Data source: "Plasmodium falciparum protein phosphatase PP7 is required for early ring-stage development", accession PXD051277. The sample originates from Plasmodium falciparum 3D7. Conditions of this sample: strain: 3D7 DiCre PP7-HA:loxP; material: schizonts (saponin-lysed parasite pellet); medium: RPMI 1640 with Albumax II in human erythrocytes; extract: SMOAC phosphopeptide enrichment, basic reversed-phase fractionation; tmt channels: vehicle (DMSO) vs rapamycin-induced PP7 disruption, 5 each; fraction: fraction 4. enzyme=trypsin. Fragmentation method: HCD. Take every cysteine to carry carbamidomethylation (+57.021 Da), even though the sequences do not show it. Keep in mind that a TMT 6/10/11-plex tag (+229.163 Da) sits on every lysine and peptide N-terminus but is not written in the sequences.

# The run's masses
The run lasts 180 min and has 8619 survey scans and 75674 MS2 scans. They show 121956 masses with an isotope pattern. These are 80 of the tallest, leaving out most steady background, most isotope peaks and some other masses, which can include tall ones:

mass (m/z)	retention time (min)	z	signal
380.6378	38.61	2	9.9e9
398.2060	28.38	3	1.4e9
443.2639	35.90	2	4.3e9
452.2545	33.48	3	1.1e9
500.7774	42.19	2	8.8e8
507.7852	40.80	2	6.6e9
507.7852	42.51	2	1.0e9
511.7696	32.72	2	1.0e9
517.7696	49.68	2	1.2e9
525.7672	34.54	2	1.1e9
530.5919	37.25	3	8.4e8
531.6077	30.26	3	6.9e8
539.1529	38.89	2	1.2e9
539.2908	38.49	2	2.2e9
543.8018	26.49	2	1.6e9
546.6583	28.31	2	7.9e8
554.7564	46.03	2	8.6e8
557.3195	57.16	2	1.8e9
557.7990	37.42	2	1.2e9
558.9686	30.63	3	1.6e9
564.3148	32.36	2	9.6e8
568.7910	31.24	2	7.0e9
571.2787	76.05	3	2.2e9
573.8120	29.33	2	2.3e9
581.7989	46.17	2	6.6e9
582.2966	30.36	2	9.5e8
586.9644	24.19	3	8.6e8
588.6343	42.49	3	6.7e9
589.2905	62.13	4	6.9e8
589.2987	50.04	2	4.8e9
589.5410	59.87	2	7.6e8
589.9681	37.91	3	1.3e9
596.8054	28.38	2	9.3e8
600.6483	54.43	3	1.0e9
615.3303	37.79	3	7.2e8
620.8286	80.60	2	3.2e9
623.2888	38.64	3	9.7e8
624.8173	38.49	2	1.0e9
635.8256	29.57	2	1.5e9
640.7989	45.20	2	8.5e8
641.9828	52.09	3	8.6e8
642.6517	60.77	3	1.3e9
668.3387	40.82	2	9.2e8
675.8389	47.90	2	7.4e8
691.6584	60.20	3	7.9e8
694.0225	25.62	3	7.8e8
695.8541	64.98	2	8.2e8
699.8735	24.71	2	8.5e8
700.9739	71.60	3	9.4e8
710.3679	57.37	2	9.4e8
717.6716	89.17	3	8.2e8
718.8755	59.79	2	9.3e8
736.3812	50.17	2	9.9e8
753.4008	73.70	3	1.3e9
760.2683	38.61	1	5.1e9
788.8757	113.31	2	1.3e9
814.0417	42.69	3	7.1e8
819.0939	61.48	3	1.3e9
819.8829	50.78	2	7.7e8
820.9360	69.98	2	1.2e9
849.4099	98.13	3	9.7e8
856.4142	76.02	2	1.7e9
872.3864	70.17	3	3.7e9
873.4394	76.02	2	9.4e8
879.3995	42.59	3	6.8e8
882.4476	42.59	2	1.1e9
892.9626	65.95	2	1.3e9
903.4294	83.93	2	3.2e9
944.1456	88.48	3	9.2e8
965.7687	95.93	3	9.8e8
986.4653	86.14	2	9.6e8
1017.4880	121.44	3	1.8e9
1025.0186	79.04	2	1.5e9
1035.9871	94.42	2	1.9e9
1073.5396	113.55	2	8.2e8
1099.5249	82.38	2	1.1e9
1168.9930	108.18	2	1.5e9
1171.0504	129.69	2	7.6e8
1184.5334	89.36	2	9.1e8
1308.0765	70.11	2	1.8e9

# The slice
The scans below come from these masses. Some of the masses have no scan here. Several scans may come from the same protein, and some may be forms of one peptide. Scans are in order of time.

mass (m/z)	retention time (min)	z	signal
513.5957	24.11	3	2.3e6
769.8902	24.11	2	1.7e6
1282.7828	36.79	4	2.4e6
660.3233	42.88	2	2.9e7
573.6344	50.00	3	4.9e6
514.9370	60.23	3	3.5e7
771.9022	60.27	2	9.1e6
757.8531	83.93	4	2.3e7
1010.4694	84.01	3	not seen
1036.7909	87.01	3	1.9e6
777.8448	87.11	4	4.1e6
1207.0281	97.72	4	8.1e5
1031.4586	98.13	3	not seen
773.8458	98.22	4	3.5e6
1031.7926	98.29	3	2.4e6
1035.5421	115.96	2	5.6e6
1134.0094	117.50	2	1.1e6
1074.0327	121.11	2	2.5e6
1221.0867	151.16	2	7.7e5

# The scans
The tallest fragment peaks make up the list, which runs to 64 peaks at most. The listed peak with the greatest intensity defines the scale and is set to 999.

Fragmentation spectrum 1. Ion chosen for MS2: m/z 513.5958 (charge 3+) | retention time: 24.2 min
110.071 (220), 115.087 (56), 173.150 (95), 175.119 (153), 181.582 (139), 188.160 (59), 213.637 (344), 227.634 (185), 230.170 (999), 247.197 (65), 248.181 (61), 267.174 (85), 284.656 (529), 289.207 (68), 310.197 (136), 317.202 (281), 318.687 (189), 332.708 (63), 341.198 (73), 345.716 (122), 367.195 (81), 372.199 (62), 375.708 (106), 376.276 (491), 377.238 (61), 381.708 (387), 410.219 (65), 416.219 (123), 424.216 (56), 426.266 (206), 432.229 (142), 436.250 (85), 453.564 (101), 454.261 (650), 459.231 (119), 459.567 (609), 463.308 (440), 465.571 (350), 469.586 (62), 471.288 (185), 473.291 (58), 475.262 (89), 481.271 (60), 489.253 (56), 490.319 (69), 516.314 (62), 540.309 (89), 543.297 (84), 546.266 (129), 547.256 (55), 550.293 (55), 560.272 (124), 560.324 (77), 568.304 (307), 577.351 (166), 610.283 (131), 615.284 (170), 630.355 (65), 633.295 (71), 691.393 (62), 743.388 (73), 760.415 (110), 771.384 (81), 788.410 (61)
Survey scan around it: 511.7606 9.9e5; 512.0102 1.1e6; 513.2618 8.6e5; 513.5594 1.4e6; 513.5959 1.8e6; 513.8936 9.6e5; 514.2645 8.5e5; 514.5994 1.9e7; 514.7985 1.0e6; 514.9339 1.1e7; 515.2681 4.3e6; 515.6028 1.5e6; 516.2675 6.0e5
Likeliest peptide: SHNIS[Phospho]NNSK, 0.99
Fragment annotation: 110.071 = imm. H | 227.634 = b2++ | 230.170 = whole tag | 284.656 = b3++ | 289.207 = a1 | 317.202 = b1 | 341.198 = b4++ | 375.708 = b5-H3PO4++ | 376.276 = y1 | 426.266 = a2 | 436.250 = b2-H2O | 454.261 = b2 | 463.308 = y2 | 540.309 = a3 | 550.293 = b3-H2O | 560.324 = y3-NH3 | 568.304 = b3 | 577.351 = y3 | 691.393 = y4 | 760.415 = y5-H3PO4

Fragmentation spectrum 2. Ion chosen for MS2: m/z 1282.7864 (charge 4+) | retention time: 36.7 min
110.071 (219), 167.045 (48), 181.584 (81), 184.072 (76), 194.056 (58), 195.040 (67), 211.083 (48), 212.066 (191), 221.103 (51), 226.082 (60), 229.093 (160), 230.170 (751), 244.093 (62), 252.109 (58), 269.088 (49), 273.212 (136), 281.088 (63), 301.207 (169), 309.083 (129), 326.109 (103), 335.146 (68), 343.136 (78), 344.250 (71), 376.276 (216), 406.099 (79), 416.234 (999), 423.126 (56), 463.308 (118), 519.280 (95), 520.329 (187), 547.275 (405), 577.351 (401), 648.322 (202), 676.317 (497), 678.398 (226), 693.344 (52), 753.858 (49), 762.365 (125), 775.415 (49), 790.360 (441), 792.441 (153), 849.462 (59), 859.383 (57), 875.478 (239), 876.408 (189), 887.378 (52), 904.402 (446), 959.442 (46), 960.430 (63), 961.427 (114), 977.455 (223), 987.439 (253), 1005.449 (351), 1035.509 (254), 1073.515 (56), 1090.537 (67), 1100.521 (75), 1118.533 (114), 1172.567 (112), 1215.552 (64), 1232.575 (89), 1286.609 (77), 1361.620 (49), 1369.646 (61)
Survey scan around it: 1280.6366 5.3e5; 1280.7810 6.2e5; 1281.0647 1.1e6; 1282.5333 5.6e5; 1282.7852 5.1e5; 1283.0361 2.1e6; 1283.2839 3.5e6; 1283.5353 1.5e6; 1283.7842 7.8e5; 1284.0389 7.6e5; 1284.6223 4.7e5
Likeliest peptide: unknown

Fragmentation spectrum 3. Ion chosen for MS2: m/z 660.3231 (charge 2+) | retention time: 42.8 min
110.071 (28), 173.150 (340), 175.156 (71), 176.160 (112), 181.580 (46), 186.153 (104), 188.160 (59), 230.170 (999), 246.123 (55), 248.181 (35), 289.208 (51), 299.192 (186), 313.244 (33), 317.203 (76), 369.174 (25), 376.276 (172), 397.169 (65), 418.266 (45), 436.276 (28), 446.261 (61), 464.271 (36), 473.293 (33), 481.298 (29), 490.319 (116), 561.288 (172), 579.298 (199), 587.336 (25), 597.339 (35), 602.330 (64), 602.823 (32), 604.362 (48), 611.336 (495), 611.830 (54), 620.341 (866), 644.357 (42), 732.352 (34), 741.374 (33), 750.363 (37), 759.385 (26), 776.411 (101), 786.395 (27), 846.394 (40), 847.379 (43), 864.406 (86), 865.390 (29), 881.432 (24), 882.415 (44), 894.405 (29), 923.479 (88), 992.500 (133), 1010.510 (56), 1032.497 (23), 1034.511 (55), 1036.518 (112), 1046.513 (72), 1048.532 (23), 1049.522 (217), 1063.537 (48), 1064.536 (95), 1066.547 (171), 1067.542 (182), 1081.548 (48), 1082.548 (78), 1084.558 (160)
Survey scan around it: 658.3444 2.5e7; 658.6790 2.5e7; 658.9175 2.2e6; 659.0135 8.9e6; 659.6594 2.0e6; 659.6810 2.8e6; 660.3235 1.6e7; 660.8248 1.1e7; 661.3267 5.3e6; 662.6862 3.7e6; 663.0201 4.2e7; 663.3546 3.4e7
Likeliest peptide: S[Phospho]FDGNNK, 0.99
Fragment annotation: 230.170 = whole tag | 369.174 = a1 | 376.276 = y1 | 397.169 = b1 | 446.261 = b2-H3PO4 | 473.293 = y2-NH3 | 490.319 = y2 | 561.288 = b3-H3PO4 | 587.336 = y3-NH3 | 604.362 = y3 | 611.336 = parent-H3PO4++ | 644.357 = y4-NH3 | 732.352 = b5-H3PO4 | 759.385 = y5-NH3 | 776.411 = y5 | 846.394 = b6-H3PO4 | 923.479 = y6

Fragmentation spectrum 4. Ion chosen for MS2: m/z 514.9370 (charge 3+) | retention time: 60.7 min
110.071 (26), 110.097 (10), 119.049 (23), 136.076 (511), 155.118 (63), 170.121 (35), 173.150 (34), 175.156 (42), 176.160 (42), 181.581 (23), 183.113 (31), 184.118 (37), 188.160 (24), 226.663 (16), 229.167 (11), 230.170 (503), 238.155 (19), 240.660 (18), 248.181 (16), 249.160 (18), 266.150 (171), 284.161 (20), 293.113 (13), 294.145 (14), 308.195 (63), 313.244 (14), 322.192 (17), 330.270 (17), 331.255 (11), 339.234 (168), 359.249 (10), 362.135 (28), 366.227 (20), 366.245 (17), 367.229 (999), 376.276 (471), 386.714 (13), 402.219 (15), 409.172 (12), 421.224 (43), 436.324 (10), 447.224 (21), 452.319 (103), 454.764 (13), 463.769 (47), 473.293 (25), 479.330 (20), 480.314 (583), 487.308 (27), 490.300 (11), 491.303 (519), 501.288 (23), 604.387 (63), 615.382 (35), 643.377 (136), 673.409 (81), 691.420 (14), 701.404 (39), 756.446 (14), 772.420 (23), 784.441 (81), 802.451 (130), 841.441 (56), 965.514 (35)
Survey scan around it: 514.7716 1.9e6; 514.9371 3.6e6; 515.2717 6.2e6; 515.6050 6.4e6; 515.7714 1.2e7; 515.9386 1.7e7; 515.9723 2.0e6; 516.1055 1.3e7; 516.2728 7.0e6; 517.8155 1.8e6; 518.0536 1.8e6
Likeliest peptide: HIYES[Phospho]LDK, 0.99
Fragment annotation: 110.071 = imm. H | 136.076 = imm. Y | 184.118 = b1++ | 230.170 = whole tag | 240.660 = b2++ | 293.113 = int. YE | 322.192 = b3++ | 339.234 = a1 | 359.249 = y1-NH3 | 367.229 = b1 | 376.276 = y1 | 386.714 = b4++ | 421.224 = b5-H3PO4++ | 452.319 = a2 | 473.293 = y2-H2O | 480.314 = b2 | 491.303 = y2 | 604.387 = y3 | 615.382 = a3 | 643.377 = b3 | 673.409 = y4-H3PO4 | 772.420 = b4 | 802.451 = y5-H3PO4 | 841.441 = b5-H3PO4 | 965.514 = y6-H3PO4

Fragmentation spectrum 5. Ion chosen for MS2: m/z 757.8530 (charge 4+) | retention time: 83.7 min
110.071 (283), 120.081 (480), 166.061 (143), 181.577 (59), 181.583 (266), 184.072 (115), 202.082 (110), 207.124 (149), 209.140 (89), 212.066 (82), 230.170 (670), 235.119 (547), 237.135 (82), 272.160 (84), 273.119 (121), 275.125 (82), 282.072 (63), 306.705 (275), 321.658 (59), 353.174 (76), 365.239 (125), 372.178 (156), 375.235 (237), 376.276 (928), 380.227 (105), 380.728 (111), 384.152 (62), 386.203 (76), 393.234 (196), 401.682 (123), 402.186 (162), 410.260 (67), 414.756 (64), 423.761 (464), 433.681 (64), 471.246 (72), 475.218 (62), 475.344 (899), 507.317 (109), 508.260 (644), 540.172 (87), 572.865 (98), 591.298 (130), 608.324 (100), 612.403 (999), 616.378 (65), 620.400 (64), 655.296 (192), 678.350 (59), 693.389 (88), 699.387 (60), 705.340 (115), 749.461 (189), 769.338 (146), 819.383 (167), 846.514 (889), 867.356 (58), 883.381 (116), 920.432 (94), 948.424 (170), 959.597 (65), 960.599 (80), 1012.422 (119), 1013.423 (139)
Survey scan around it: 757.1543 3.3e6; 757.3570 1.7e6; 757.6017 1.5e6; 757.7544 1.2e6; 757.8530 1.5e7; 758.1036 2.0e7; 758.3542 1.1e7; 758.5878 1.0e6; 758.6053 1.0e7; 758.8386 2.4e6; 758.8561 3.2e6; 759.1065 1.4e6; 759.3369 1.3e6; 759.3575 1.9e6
Likeliest peptide: YDM[Oxidation]NNEFS[Phospho]NDENSALIPHHVK, 0.60 or YDM[Oxidation]NNEFSNDENS[Phospho]ALIPHHVK, 0.40
Positional isomers that this scan does not fully resolve.
Fragment annotation for the leading candidate: 110.071 = imm. H | 120.081 = imm. F | 184.072 = int. NS-H2O | 202.082 = int. NS | 207.124 = int. PH-CO | 209.140 = int. HV-CO | 230.170 = whole tag | 235.119 = int. PH | 237.135 = int. HV | 272.160 = int. SAL | 273.119 = int. NSA | 275.125 = int. HH | 306.705 = y3++ | 365.239 = a1 | 372.178 = int. PHH | 375.235 = y4++ | 376.276 = y1 | 386.203 = int. NSAL | 393.234 = b1 | 423.761 = y5++ | 471.246 = int. PHHV | 475.344 = y2 | 508.260 = b2 | 591.298 = b3-CH4SO | 612.403 = y3 | 655.296 = b3 | 705.340 = b4-CH4SO | 749.461 = y4 | 769.338 = b4 | 819.383 = b5-CH4SO | 846.514 = y5 | 883.381 = b5 | 948.424 = b6-CH4SO | 959.597 = y6 | 1012.422 = b6 | 1013.423 = b6 13C

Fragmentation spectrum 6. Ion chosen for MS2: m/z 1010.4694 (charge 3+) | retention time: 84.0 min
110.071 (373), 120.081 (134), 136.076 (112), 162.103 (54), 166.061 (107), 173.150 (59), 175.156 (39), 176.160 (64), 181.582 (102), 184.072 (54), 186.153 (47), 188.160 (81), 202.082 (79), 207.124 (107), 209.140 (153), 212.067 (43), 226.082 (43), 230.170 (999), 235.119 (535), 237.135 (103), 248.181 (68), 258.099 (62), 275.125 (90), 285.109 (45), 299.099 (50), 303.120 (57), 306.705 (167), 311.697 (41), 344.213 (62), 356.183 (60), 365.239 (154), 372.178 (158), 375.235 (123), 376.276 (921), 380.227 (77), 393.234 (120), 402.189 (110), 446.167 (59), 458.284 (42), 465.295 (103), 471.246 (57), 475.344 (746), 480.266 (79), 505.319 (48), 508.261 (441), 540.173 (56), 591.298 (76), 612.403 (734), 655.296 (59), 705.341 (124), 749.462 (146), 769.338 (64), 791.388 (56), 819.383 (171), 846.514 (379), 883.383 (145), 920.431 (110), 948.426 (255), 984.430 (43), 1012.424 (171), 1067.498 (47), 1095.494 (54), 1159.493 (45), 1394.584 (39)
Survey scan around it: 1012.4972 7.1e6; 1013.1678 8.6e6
Likeliest peptide: YDM[Oxidation]NNEFS[Phospho]NDENSALIPHHVK selected as M+1, 0.60 or YDM[Oxidation]NNEFSNDENS[Phospho]ALIPHHVK selected as M+1, 0.40
Positional isomers that this scan does not fully resolve.
Fragment annotation for the leading candidate: 110.071 = imm. H | 120.081 = imm. F | 136.076 = imm. Y | 184.072 = int. NS-H2O | 202.082 = int. NS | 207.124 = int. PH-CO | 209.140 = int. HV-CO | 230.170 = whole tag | 235.119 = int. PH | 237.135 = int. HV | 275.125 = int. HH | 306.705 = y3++ | 365.239 = a1 | 372.178 = int. PHH | 375.235 = y4++ | 376.276 = y1 | 393.234 = b1 | 471.246 = int. PHHV | 475.344 = y2 | 480.266 = a2 | 508.261 = b2 | 591.298 = b3-CH4SO | 612.403 = y3 | 655.296 = b3 | 705.341 = b4-CH4SO | 749.462 = y4 | 769.338 = b4 | 819.383 = b5-CH4SO | 846.514 = y5 | 883.383 = b5 | 948.426 = b6-CH4SO | 984.430 = a6 | 1012.424 = b6 | 1095.494 = b7-CH4SO | 1159.493 = b7

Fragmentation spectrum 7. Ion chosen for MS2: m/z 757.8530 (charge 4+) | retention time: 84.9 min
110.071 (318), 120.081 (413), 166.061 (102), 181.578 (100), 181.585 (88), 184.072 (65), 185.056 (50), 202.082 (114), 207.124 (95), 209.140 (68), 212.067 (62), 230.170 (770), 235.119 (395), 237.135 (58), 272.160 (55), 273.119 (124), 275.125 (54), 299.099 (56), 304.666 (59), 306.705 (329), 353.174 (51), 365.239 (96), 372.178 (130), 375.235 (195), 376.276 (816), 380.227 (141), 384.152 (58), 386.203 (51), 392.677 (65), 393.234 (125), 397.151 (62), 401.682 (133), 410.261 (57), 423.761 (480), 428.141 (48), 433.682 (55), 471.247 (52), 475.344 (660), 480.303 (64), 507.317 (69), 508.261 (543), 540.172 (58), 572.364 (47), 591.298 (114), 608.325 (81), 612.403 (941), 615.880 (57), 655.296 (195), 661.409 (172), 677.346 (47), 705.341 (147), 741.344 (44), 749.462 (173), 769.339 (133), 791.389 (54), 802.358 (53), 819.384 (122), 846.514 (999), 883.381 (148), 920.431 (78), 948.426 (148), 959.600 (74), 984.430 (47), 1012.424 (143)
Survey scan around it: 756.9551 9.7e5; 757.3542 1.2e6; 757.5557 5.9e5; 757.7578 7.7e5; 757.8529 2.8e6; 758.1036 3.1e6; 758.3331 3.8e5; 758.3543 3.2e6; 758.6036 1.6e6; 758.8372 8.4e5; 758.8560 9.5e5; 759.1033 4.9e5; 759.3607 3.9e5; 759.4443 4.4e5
Likeliest peptide: YDM[Oxidation]NNEFS[Phospho]NDENSALIPHHVK, 0.90 or YDM[Oxidation]NNEFSNDENS[Phospho]ALIPHHVK, 0.05
Positional isomers that this scan does not fully resolve.
Fragment annotation for the leading candidate: 110.071 = imm. H | 120.081 = imm. F | 184.072 = int. NS-H2O | 202.082 = int. NS | 207.124 = int. PH-CO | 209.140 = int. HV-CO | 230.170 = whole tag | 235.119 = int. PH | 237.135 = int. HV | 272.160 = int. SAL | 273.119 = int. NSA | 275.125 = int. HH | 306.705 = y3++ | 365.239 = a1 | 372.178 = int. PHH | 375.235 = y4++ | 376.276 = y1 | 386.203 = int. NSAL | 393.234 = b1 | 423.761 = y5++ | 471.247 = int. PHHV | 475.344 = y2 | 480.303 = y6++ | 508.261 = b2 | 572.364 = y8++ | 591.298 = b3-CH4SO | 612.403 = y3 | 615.880 = y9++ | 655.296 = b3 | 705.341 = b4-CH4SO | 741.344 = a4 | 749.462 = y4 | 769.339 = b4 | 819.384 = b5-CH4SO | 846.514 = y5 | 883.381 = b5 | 948.426 = b6-CH4SO | 959.600 = y6 | 984.430 = a6 | 1012.424 = b6

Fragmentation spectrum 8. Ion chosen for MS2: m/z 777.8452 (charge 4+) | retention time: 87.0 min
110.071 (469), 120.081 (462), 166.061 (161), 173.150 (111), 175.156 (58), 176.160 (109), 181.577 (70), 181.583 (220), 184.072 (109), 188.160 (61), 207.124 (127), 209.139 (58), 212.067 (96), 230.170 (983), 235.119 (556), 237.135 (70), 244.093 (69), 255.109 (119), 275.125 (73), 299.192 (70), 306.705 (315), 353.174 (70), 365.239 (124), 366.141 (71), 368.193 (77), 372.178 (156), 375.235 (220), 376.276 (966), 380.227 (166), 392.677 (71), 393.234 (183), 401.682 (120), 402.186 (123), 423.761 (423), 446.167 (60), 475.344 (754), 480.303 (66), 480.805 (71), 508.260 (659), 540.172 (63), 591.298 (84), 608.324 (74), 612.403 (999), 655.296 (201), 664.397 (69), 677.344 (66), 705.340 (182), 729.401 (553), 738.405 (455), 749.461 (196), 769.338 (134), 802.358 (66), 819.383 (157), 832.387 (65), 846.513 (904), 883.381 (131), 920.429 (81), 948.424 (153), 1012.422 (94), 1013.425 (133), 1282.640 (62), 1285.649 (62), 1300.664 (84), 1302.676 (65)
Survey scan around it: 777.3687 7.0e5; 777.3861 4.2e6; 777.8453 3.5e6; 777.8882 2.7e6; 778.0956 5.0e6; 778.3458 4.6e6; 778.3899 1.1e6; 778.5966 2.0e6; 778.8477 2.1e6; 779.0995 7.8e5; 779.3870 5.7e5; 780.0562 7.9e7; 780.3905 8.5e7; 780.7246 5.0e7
Compared with scan 7, the neutral mass is about 79.97 Da heavier. Recurring here: that scan's y2, y3, y3++, y4, y4++, y5, y5++ and y6++.
Likeliest peptide: YDM[Oxidation]NNEFS[Phospho]NDENS[Phospho]ALIPHHVK, 0.99
Fragment annotation: 110.071 = imm. H | 120.081 = imm. F | 207.124 = int. PH-CO | 209.139 = int. HV-CO | 230.170 = whole tag | 235.119 = int. PH | 237.135 = int. HV | 244.093 = int. NE | 275.125 = int. HH | 306.705 = y3++ | 365.239 = a1 | 372.178 = int. PHH | 375.235 = y4++ | 376.276 = y1 | 393.234 = b1 | 423.761 = y5++ | 475.344 = y2 | 480.303 = y6++ | 480.805 = y6++ 13C | 508.260 = b2 | 591.298 = b3-CH4SO | 612.403 = y3 | 655.296 = b3 | 705.340 = b4-CH4SO | 749.461 = y4 | 769.338 = b4 | 819.383 = b5-CH4SO | 846.513 = y5 | 883.381 = b5 | 948.424 = b6-CH4SO | 1012.422 = b6

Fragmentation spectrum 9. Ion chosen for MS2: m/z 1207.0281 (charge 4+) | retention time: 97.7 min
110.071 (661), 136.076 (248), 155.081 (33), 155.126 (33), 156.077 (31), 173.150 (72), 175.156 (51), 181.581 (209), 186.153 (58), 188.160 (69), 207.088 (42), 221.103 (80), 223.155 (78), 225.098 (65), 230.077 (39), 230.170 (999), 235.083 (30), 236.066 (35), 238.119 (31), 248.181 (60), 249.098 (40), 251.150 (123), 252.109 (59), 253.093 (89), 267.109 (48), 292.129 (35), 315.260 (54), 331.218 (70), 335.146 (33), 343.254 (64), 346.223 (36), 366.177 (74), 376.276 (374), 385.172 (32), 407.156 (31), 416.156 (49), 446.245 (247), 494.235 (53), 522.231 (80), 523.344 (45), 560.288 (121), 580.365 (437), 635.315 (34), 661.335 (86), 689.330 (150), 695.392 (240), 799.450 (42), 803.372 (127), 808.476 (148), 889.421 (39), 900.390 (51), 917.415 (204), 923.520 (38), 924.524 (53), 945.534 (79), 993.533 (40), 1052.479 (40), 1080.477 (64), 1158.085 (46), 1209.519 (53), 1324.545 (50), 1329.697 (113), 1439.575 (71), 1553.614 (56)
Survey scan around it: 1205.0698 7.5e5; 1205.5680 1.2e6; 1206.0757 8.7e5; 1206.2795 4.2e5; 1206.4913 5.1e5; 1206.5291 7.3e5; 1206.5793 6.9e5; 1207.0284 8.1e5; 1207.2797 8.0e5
Likeliest peptide: TDNENNYEDDNVM[Oxidation]HNQSDYQYDHLLT[Phospho]PGTEHLDGFK selected as M+2, 0.55 or TDNENNYEDDNVM[Oxidation]HNQS[Phospho]DYQYDHLLTPGTEHLDGFK selected as M+2, 0.25 or TDNENNYEDDNVM[Oxidation]HNQSDY[Phospho]QYDHLLTPGTEHLDGFK selected as M+2, 0.10 or TDNENNYEDDNVM[Oxidation]HNQSDYQY[Phospho]DHLLTPGTEHLDGFK selected as M+2, 0.05
Positional isomers that this scan does not fully resolve.
Fragment annotation for the leading candidate: 110.071 = imm. H | 136.076 = imm. Y | 155.081 = int. PG | 223.155 = int. HL-CO | 225.098 = int. DH-CO | 230.077 = int. DN | 230.170 = whole tag | 249.098 = int. EH-H2O | 251.150 = int. HL | 252.109 = int. HN | 253.093 = int. DH | 267.109 = int. EH | 292.129 = int. YQ | 331.218 = b1 | 366.177 = int. DHL | 376.276 = y1 | 385.172 = int. PGTE | 407.156 = int. NYE | 416.156 = int. YDH | 446.245 = b2 | 522.231 = int. PGTEH | 523.344 = y2 | 560.288 = b3 | 580.365 = y3 | 635.315 = int. PGTEHL | 661.335 = a4 | 689.330 = b4 | 695.392 = y4 | 803.372 = b5 | 808.476 = y5 | 889.421 = a6 | 900.390 = b6-NH3 | 917.415 = b6 | 945.534 = y6 | 1052.479 = a7 | 1080.477 = b7 | 1209.519 = b8 | 1324.545 = b9 | 1329.697 = y10 | 1439.575 = b10 | 1553.614 = b11

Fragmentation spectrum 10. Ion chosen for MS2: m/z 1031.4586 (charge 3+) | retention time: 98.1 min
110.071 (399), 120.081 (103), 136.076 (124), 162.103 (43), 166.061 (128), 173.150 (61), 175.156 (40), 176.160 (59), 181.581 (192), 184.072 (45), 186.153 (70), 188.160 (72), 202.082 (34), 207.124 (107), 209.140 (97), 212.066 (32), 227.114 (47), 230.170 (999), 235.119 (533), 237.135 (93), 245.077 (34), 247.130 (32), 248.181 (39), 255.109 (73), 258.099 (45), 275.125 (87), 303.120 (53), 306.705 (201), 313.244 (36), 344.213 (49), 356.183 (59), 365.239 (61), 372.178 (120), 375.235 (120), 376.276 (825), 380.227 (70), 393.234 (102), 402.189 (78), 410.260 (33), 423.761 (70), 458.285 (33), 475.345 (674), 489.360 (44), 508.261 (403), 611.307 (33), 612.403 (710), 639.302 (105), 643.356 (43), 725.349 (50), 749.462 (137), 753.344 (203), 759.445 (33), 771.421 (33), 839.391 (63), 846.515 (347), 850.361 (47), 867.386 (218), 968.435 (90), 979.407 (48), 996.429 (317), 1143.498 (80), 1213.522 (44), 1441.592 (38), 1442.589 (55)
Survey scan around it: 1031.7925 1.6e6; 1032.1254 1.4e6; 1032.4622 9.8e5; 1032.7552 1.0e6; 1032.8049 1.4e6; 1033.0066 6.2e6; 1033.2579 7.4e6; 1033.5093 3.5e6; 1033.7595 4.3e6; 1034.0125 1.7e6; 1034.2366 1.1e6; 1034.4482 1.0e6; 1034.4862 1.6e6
Against scan 8, the neutral mass is about 16.00 Da lighter. The peaks in common include that scan's y1, y2, y3, y3++, y4, y4++, y5 and y5++. Moved by the same mass: that scan's b3 to 639.302, b4 to 753.344, b5 to 867.386, b6 to 996.429.
Likeliest peptide: YDMNNEFS[Phospho]NDENS[Phospho]ALIPHHVK, 0.99
Fragment annotation: 110.071 = imm. H | 120.081 = imm. F | 136.076 = imm. Y | 207.124 = int. PH-CO | 209.140 = int. HV-CO | 230.170 = whole tag | 235.119 = int. PH | 237.135 = int. HV | 245.077 = int. DE | 247.130 = int. HH-CO | 275.125 = int. HH | 306.705 = y3++ | 365.239 = a1 | 372.178 = int. PHH | 375.235 = y4++ | 376.276 = y1 | 393.234 = b1 | 423.761 = y5++ | 475.345 = y2 | 508.261 = b2 | 611.307 = a3 | 612.403 = y3 | 639.302 = b3 | 725.349 = a4 | 749.462 = y4 | 753.344 = b4 | 839.391 = a5 | 846.515 = y5 | 850.361 = b5-NH3 | 867.386 = b5 | 968.435 = a6 | 979.407 = b6-NH3 | 996.429 = b6 | 1143.498 = b7 | 1441.592 = b10-H3PO4 | 1442.589 = b10-H3PO4 13C

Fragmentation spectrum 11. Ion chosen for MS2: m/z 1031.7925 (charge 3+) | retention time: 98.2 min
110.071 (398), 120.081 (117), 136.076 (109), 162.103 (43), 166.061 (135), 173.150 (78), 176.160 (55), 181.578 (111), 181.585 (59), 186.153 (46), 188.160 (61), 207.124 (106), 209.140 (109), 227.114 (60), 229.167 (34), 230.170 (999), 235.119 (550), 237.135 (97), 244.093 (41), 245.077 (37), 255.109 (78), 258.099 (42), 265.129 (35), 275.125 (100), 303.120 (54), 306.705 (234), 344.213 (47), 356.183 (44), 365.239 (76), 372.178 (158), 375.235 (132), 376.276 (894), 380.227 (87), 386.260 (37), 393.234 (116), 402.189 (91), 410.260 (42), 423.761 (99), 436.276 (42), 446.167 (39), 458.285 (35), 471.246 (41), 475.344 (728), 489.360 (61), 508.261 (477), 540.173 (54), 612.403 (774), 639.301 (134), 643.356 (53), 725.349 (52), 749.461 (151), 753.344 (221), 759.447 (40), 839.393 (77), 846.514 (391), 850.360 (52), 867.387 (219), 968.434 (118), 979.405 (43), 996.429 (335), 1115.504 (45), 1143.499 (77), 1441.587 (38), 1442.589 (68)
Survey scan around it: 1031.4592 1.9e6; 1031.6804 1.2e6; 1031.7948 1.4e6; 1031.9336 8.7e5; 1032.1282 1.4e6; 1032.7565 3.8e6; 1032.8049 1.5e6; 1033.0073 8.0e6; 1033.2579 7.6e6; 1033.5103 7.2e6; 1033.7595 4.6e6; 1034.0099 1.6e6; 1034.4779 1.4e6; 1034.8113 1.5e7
Likeliest peptide: YDMNNEFS[Phospho]NDENS[Phospho]ALIPHHVK selected as M+1, 0.98
Fragment annotation: 110.071 = imm. H | 120.081 = imm. F | 136.076 = imm. Y | 207.124 = int. PH-CO | 209.140 = int. HV-CO | 230.170 = whole tag | 235.119 = int. PH | 237.135 = int. HV | 244.093 = int. NE | 245.077 = int. DE | 275.125 = int. HH | 306.705 = y3++ | 365.239 = a1 | 372.178 = int. PHH | 375.235 = y4++ | 376.276 = y1 | 393.234 = b1 | 423.761 = y5++ | 471.246 = int. PHHV | 475.344 = y2 | 508.261 = b2 | 612.403 = y3 | 639.301 = b3 | 725.349 = a4 | 749.461 = y4 | 753.344 = b4 | 839.393 = a5 | 846.514 = y5 | 850.360 = b5-NH3 | 867.387 = b5 | 968.434 = a6 | 979.405 = b6-NH3 | 996.429 = b6 | 1115.504 = a7 | 1143.499 = b7 | 1441.587 = b10-H3PO4 | 1442.589 = b10-H3PO4 13C

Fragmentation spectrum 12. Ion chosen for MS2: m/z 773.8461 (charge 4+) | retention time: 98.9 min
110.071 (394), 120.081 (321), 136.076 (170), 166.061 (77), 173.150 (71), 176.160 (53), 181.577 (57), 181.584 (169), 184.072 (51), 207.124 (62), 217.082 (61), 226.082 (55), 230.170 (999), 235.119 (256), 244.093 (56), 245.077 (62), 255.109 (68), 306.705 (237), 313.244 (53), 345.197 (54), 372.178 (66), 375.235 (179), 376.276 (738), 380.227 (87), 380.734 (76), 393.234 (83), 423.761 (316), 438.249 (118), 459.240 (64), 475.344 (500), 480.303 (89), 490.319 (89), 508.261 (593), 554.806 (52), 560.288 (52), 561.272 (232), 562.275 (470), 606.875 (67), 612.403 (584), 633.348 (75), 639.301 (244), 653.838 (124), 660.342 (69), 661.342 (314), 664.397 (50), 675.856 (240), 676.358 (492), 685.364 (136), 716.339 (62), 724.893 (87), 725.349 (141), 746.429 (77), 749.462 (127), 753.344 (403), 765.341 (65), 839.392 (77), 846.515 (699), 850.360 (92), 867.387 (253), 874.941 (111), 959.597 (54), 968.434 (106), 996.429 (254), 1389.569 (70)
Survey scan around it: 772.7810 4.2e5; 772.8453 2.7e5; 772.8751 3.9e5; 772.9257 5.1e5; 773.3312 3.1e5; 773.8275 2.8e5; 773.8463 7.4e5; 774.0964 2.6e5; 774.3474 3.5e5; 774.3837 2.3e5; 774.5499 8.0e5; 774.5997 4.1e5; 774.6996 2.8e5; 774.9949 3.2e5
The same neutral mass as scan 10, at another charge. Shared peaks include that scan's y1, y2, y3, y3++, y4, y4++, y5 and y5++.
Likeliest peptide: YDMNNEFS[Phospho]NDENS[Phospho]ALIPHHVK, 0.99
Fragment annotation: 110.071 = imm. H | 120.081 = imm. F | 136.076 = imm. Y | 207.124 = int. PH-CO | 217.082 = int. DE-CO | 226.082 = int. NE-H2O | 230.170 = whole tag | 235.119 = int. PH | 244.093 = int. NE | 245.077 = int. DE | 306.705 = y3++ | 372.178 = int. PHH | 375.235 = y4++ | 376.276 = y1 | 393.234 = b1 | 423.761 = y5++ | 475.344 = y2 | 480.303 = y6++ | 508.261 = b2 | 606.875 = y9-H3PO4++ | 612.403 = y3 | 639.301 = b3 | 725.349 = a4 | 749.462 = y4 | 753.344 = b4 | 839.392 = a5 | 846.515 = y5 | 850.360 = b5-NH3 | 867.387 = b5 | 959.597 = y6 | 968.434 = a6 | 996.429 = b6

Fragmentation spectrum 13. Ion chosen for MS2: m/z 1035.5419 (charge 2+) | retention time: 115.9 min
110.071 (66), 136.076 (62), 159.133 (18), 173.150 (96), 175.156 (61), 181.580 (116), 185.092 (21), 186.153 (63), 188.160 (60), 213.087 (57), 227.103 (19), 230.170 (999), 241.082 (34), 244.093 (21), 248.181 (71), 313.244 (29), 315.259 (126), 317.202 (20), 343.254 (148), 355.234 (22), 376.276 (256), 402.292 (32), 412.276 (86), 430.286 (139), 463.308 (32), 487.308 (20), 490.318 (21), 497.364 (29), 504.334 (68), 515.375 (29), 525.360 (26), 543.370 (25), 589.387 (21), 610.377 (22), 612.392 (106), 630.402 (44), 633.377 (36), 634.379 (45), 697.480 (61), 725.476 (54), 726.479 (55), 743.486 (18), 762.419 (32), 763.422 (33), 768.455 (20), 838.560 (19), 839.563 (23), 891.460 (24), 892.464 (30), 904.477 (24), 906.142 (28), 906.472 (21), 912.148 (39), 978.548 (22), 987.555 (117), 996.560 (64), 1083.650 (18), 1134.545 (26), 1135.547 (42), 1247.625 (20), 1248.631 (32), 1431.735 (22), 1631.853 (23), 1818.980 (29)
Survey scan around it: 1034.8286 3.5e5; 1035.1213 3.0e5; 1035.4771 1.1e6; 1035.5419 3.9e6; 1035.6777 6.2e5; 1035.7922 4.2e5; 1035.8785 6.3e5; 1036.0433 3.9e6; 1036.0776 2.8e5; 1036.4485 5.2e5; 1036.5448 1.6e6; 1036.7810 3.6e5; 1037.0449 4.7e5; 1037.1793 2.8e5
Likeliest peptide: LSIS[Phospho]IINEEEEQK, 0.99
Fragment annotation: 230.170 = whole tag | 315.259 = a1 | 343.254 = b1 | 376.276 = y1 | 402.292 = a2 | 412.276 = b2-H2O | 430.286 = b2 | 487.308 = y2-NH3 | 504.334 = y2 | 515.375 = a3 | 525.360 = b3-H2O | 543.370 = b3 | 612.392 = b4-H3PO4 | 633.377 = y3 | 725.476 = b5-H3PO4 | 762.419 = y4 | 838.560 = b6-H3PO4 | 891.460 = y5 | 1134.545 = y7 | 1247.625 = y8

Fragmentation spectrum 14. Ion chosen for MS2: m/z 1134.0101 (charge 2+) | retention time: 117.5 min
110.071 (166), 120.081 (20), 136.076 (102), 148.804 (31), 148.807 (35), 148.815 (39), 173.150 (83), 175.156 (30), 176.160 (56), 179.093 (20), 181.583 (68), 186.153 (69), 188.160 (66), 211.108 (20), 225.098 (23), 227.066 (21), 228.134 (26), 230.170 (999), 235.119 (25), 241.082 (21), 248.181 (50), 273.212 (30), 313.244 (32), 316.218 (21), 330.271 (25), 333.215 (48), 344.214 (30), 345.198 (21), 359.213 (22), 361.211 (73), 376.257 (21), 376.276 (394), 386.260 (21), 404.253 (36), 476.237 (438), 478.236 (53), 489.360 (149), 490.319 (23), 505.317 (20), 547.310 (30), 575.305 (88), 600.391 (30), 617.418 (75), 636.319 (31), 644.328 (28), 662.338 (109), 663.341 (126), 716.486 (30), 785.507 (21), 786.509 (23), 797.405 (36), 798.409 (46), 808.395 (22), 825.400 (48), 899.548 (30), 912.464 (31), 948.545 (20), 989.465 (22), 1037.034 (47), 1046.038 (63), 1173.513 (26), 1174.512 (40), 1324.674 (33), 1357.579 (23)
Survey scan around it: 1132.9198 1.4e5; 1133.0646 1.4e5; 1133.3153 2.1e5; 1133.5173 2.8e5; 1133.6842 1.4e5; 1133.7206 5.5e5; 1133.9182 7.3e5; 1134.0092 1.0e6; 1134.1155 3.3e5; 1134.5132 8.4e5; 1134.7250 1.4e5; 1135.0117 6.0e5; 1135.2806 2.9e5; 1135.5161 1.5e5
Likeliest peptide: MDVSYYS[Phospho]DNS[Phospho]VQIK, 0.65 or MDVSYY[Phospho]SDNS[Phospho]VQIK, 0.25
Positional isomers that this scan does not fully resolve.
Fragment annotation for the leading candidate: 136.076 = imm. Y | 230.170 = whole tag | 333.215 = a1 | 361.211 = b1 | 376.276 = y1 | 476.237 = b2 | 489.360 = y2 | 547.310 = a3 | 575.305 = b3 | 600.391 = y3-NH3 | 617.418 = y3 | 644.328 = b4-H2O | 662.338 = b4 | 716.486 = y4 | 785.507 = y5-H3PO4 | 797.405 = a5 | 825.400 = b5 | 899.548 = y6-H3PO4

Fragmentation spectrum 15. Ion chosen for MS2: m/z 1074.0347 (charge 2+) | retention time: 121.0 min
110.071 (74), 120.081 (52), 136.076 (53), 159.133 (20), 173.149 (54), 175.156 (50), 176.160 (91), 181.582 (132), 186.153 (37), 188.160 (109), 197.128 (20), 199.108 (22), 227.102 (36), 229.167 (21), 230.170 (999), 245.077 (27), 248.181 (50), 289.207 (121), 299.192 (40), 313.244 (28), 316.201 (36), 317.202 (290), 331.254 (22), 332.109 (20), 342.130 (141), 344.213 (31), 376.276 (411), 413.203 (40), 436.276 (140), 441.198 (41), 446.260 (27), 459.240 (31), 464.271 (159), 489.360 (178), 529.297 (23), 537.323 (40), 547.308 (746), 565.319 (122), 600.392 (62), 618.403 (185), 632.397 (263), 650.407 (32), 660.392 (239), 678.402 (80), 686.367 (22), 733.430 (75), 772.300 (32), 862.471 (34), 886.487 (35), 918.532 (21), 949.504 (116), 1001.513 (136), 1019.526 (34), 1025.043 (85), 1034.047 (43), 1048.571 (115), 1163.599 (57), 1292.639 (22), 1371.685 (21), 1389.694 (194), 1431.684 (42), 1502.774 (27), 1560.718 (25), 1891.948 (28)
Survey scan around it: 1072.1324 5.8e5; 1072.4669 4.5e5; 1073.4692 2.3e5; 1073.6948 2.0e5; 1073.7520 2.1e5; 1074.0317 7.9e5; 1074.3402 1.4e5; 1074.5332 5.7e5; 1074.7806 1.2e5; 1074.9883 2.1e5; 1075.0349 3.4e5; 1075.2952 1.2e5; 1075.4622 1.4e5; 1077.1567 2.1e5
Likeliest peptide: no peptide assigned

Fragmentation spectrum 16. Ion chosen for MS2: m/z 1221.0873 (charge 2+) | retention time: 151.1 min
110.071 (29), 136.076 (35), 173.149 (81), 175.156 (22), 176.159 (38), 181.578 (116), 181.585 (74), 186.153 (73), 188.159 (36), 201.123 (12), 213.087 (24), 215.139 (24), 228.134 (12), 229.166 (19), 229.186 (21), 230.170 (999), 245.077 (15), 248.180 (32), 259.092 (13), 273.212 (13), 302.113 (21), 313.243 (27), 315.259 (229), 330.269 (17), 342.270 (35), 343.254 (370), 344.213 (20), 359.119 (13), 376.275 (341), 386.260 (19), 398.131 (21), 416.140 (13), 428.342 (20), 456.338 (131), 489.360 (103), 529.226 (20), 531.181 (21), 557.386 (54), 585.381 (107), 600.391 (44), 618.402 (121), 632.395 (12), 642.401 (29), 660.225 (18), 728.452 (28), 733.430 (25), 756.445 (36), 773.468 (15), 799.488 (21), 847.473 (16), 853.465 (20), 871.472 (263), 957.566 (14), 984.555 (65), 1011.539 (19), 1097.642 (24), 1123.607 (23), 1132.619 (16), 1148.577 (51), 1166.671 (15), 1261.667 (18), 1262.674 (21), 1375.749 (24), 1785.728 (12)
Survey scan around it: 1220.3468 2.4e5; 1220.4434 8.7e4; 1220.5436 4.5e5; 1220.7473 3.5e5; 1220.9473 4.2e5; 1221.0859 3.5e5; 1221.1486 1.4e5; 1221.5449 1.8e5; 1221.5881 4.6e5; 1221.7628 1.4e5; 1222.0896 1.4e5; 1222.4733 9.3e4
Likeliest peptide: ILEGNDLLS[Phospho]S[Phospho]YNDEIK, 0.60 or ILEGNDLLS[Phospho]SY[Phospho]NDEIK, 0.30 or ILEGNDLLSS[Phospho]Y[Phospho]NDEIK, 0.10
Positional isomers that this scan does not fully resolve.
Fragment annotation for the leading candidate: 136.076 = imm. Y | 230.170 = whole tag | 245.077 = int. DE | 315.259 = a1 | 343.254 = b1 | 359.119 = int. NDE | 376.275 = y1 | 416.140 = int. EGND | 428.342 = a2 | 456.338 = b2 | 489.360 = y2 | 557.386 = a3 | 585.381 = b3 | 600.391 = y3-H2O | 618.402 = y3 | 642.401 = b4 | 728.452 = a5 | 733.430 = y4 | 756.445 = b5 | 847.473 = y5 | 853.465 = b6-H2O | 871.472 = b6 | 984.555 = b7 | 1097.642 = b8 | 1166.671 = b9-H3PO4

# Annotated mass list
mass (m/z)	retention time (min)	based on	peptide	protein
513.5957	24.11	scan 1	SHNIS[Phospho]NNSK	Uncharacterized protein (Q8I307)
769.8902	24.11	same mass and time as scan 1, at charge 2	SHNIS[Phospho]NNSK	Uncharacterized protein (Q8I307)
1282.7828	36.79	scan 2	unassigned	-
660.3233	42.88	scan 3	S[Phospho]FDGNNK	Uncharacterized protein (Q8I307)
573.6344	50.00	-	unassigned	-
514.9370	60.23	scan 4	HIYES[Phospho]LDK	Cation transporting P-ATPase (Q8I461)
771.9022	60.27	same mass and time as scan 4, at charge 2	HIYES[Phospho]LDK	Cation transporting P-ATPase (Q8I461)
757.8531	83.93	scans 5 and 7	YDM[Oxidation]NNEFS[Phospho]NDENSALIPHHVK (site uncertain)	Cation transporting P-ATPase (Q8I461)
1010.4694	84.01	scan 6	YDM[Oxidation]NNEFS[Phospho]NDENSALIPHHVK selected as M+1 (site uncertain)	Cation transporting P-ATPase (Q8I461)
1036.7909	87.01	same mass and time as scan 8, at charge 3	YDM[Oxidation]NNEFS[Phospho]NDENS[Phospho]ALIPHHVK	Cation transporting P-ATPase (Q8I461)
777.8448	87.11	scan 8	YDM[Oxidation]NNEFS[Phospho]NDENS[Phospho]ALIPHHVK	Cation transporting P-ATPase (Q8I461)
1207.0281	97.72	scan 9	TDNENNYEDDNVM[Oxidation]HNQSDYQYDHLLT[Phospho]PGTEHLDGFK selected as M+2 (site uncertain)	Cation transporting P-ATPase (Q8I461)
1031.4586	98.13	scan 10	YDMNNEFS[Phospho]NDENS[Phospho]ALIPHHVK	Cation transporting P-ATPase (Q8I461)
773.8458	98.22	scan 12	YDMNNEFS[Phospho]NDENS[Phospho]ALIPHHVK	Cation transporting P-ATPase (Q8I461)
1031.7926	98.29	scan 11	YDMNNEFS[Phospho]NDENS[Phospho]ALIPHHVK selected as M+1	Cation transporting P-ATPase (Q8I461)
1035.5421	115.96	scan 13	LSIS[Phospho]IINEEEEQK	Cation transporting P-ATPase (Q8I461)
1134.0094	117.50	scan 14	MDVSYYS[Phospho]DNS[Phospho]VQIK (site uncertain)	Uncharacterized protein (Q8I307)
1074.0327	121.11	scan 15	unassigned	-
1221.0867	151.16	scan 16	ILEGNDLLS[Phospho]S[Phospho]YNDEIK (site uncertain)	Uncharacterized protein (Q8I307)

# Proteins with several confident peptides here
- Scans 1, 3, 14 and 16: 4 peptides of Uncharacterized protein (PF3D7_0914500, Q8I307). These scans cover residues 127-142, 306-312, 1021-1034 and 1388-1396 of its 1728 residues.
- Scans 4, 5, 6, 7, 8, 9, 10, 11, 12 and 13: 4 peptides of Cation transporting P-ATPase (PF3D7_0504000, Q8I461). These scans cover residues 1801-1836, 1846-1853, 1886-1906 and 1949-1961 of its 2393 residues.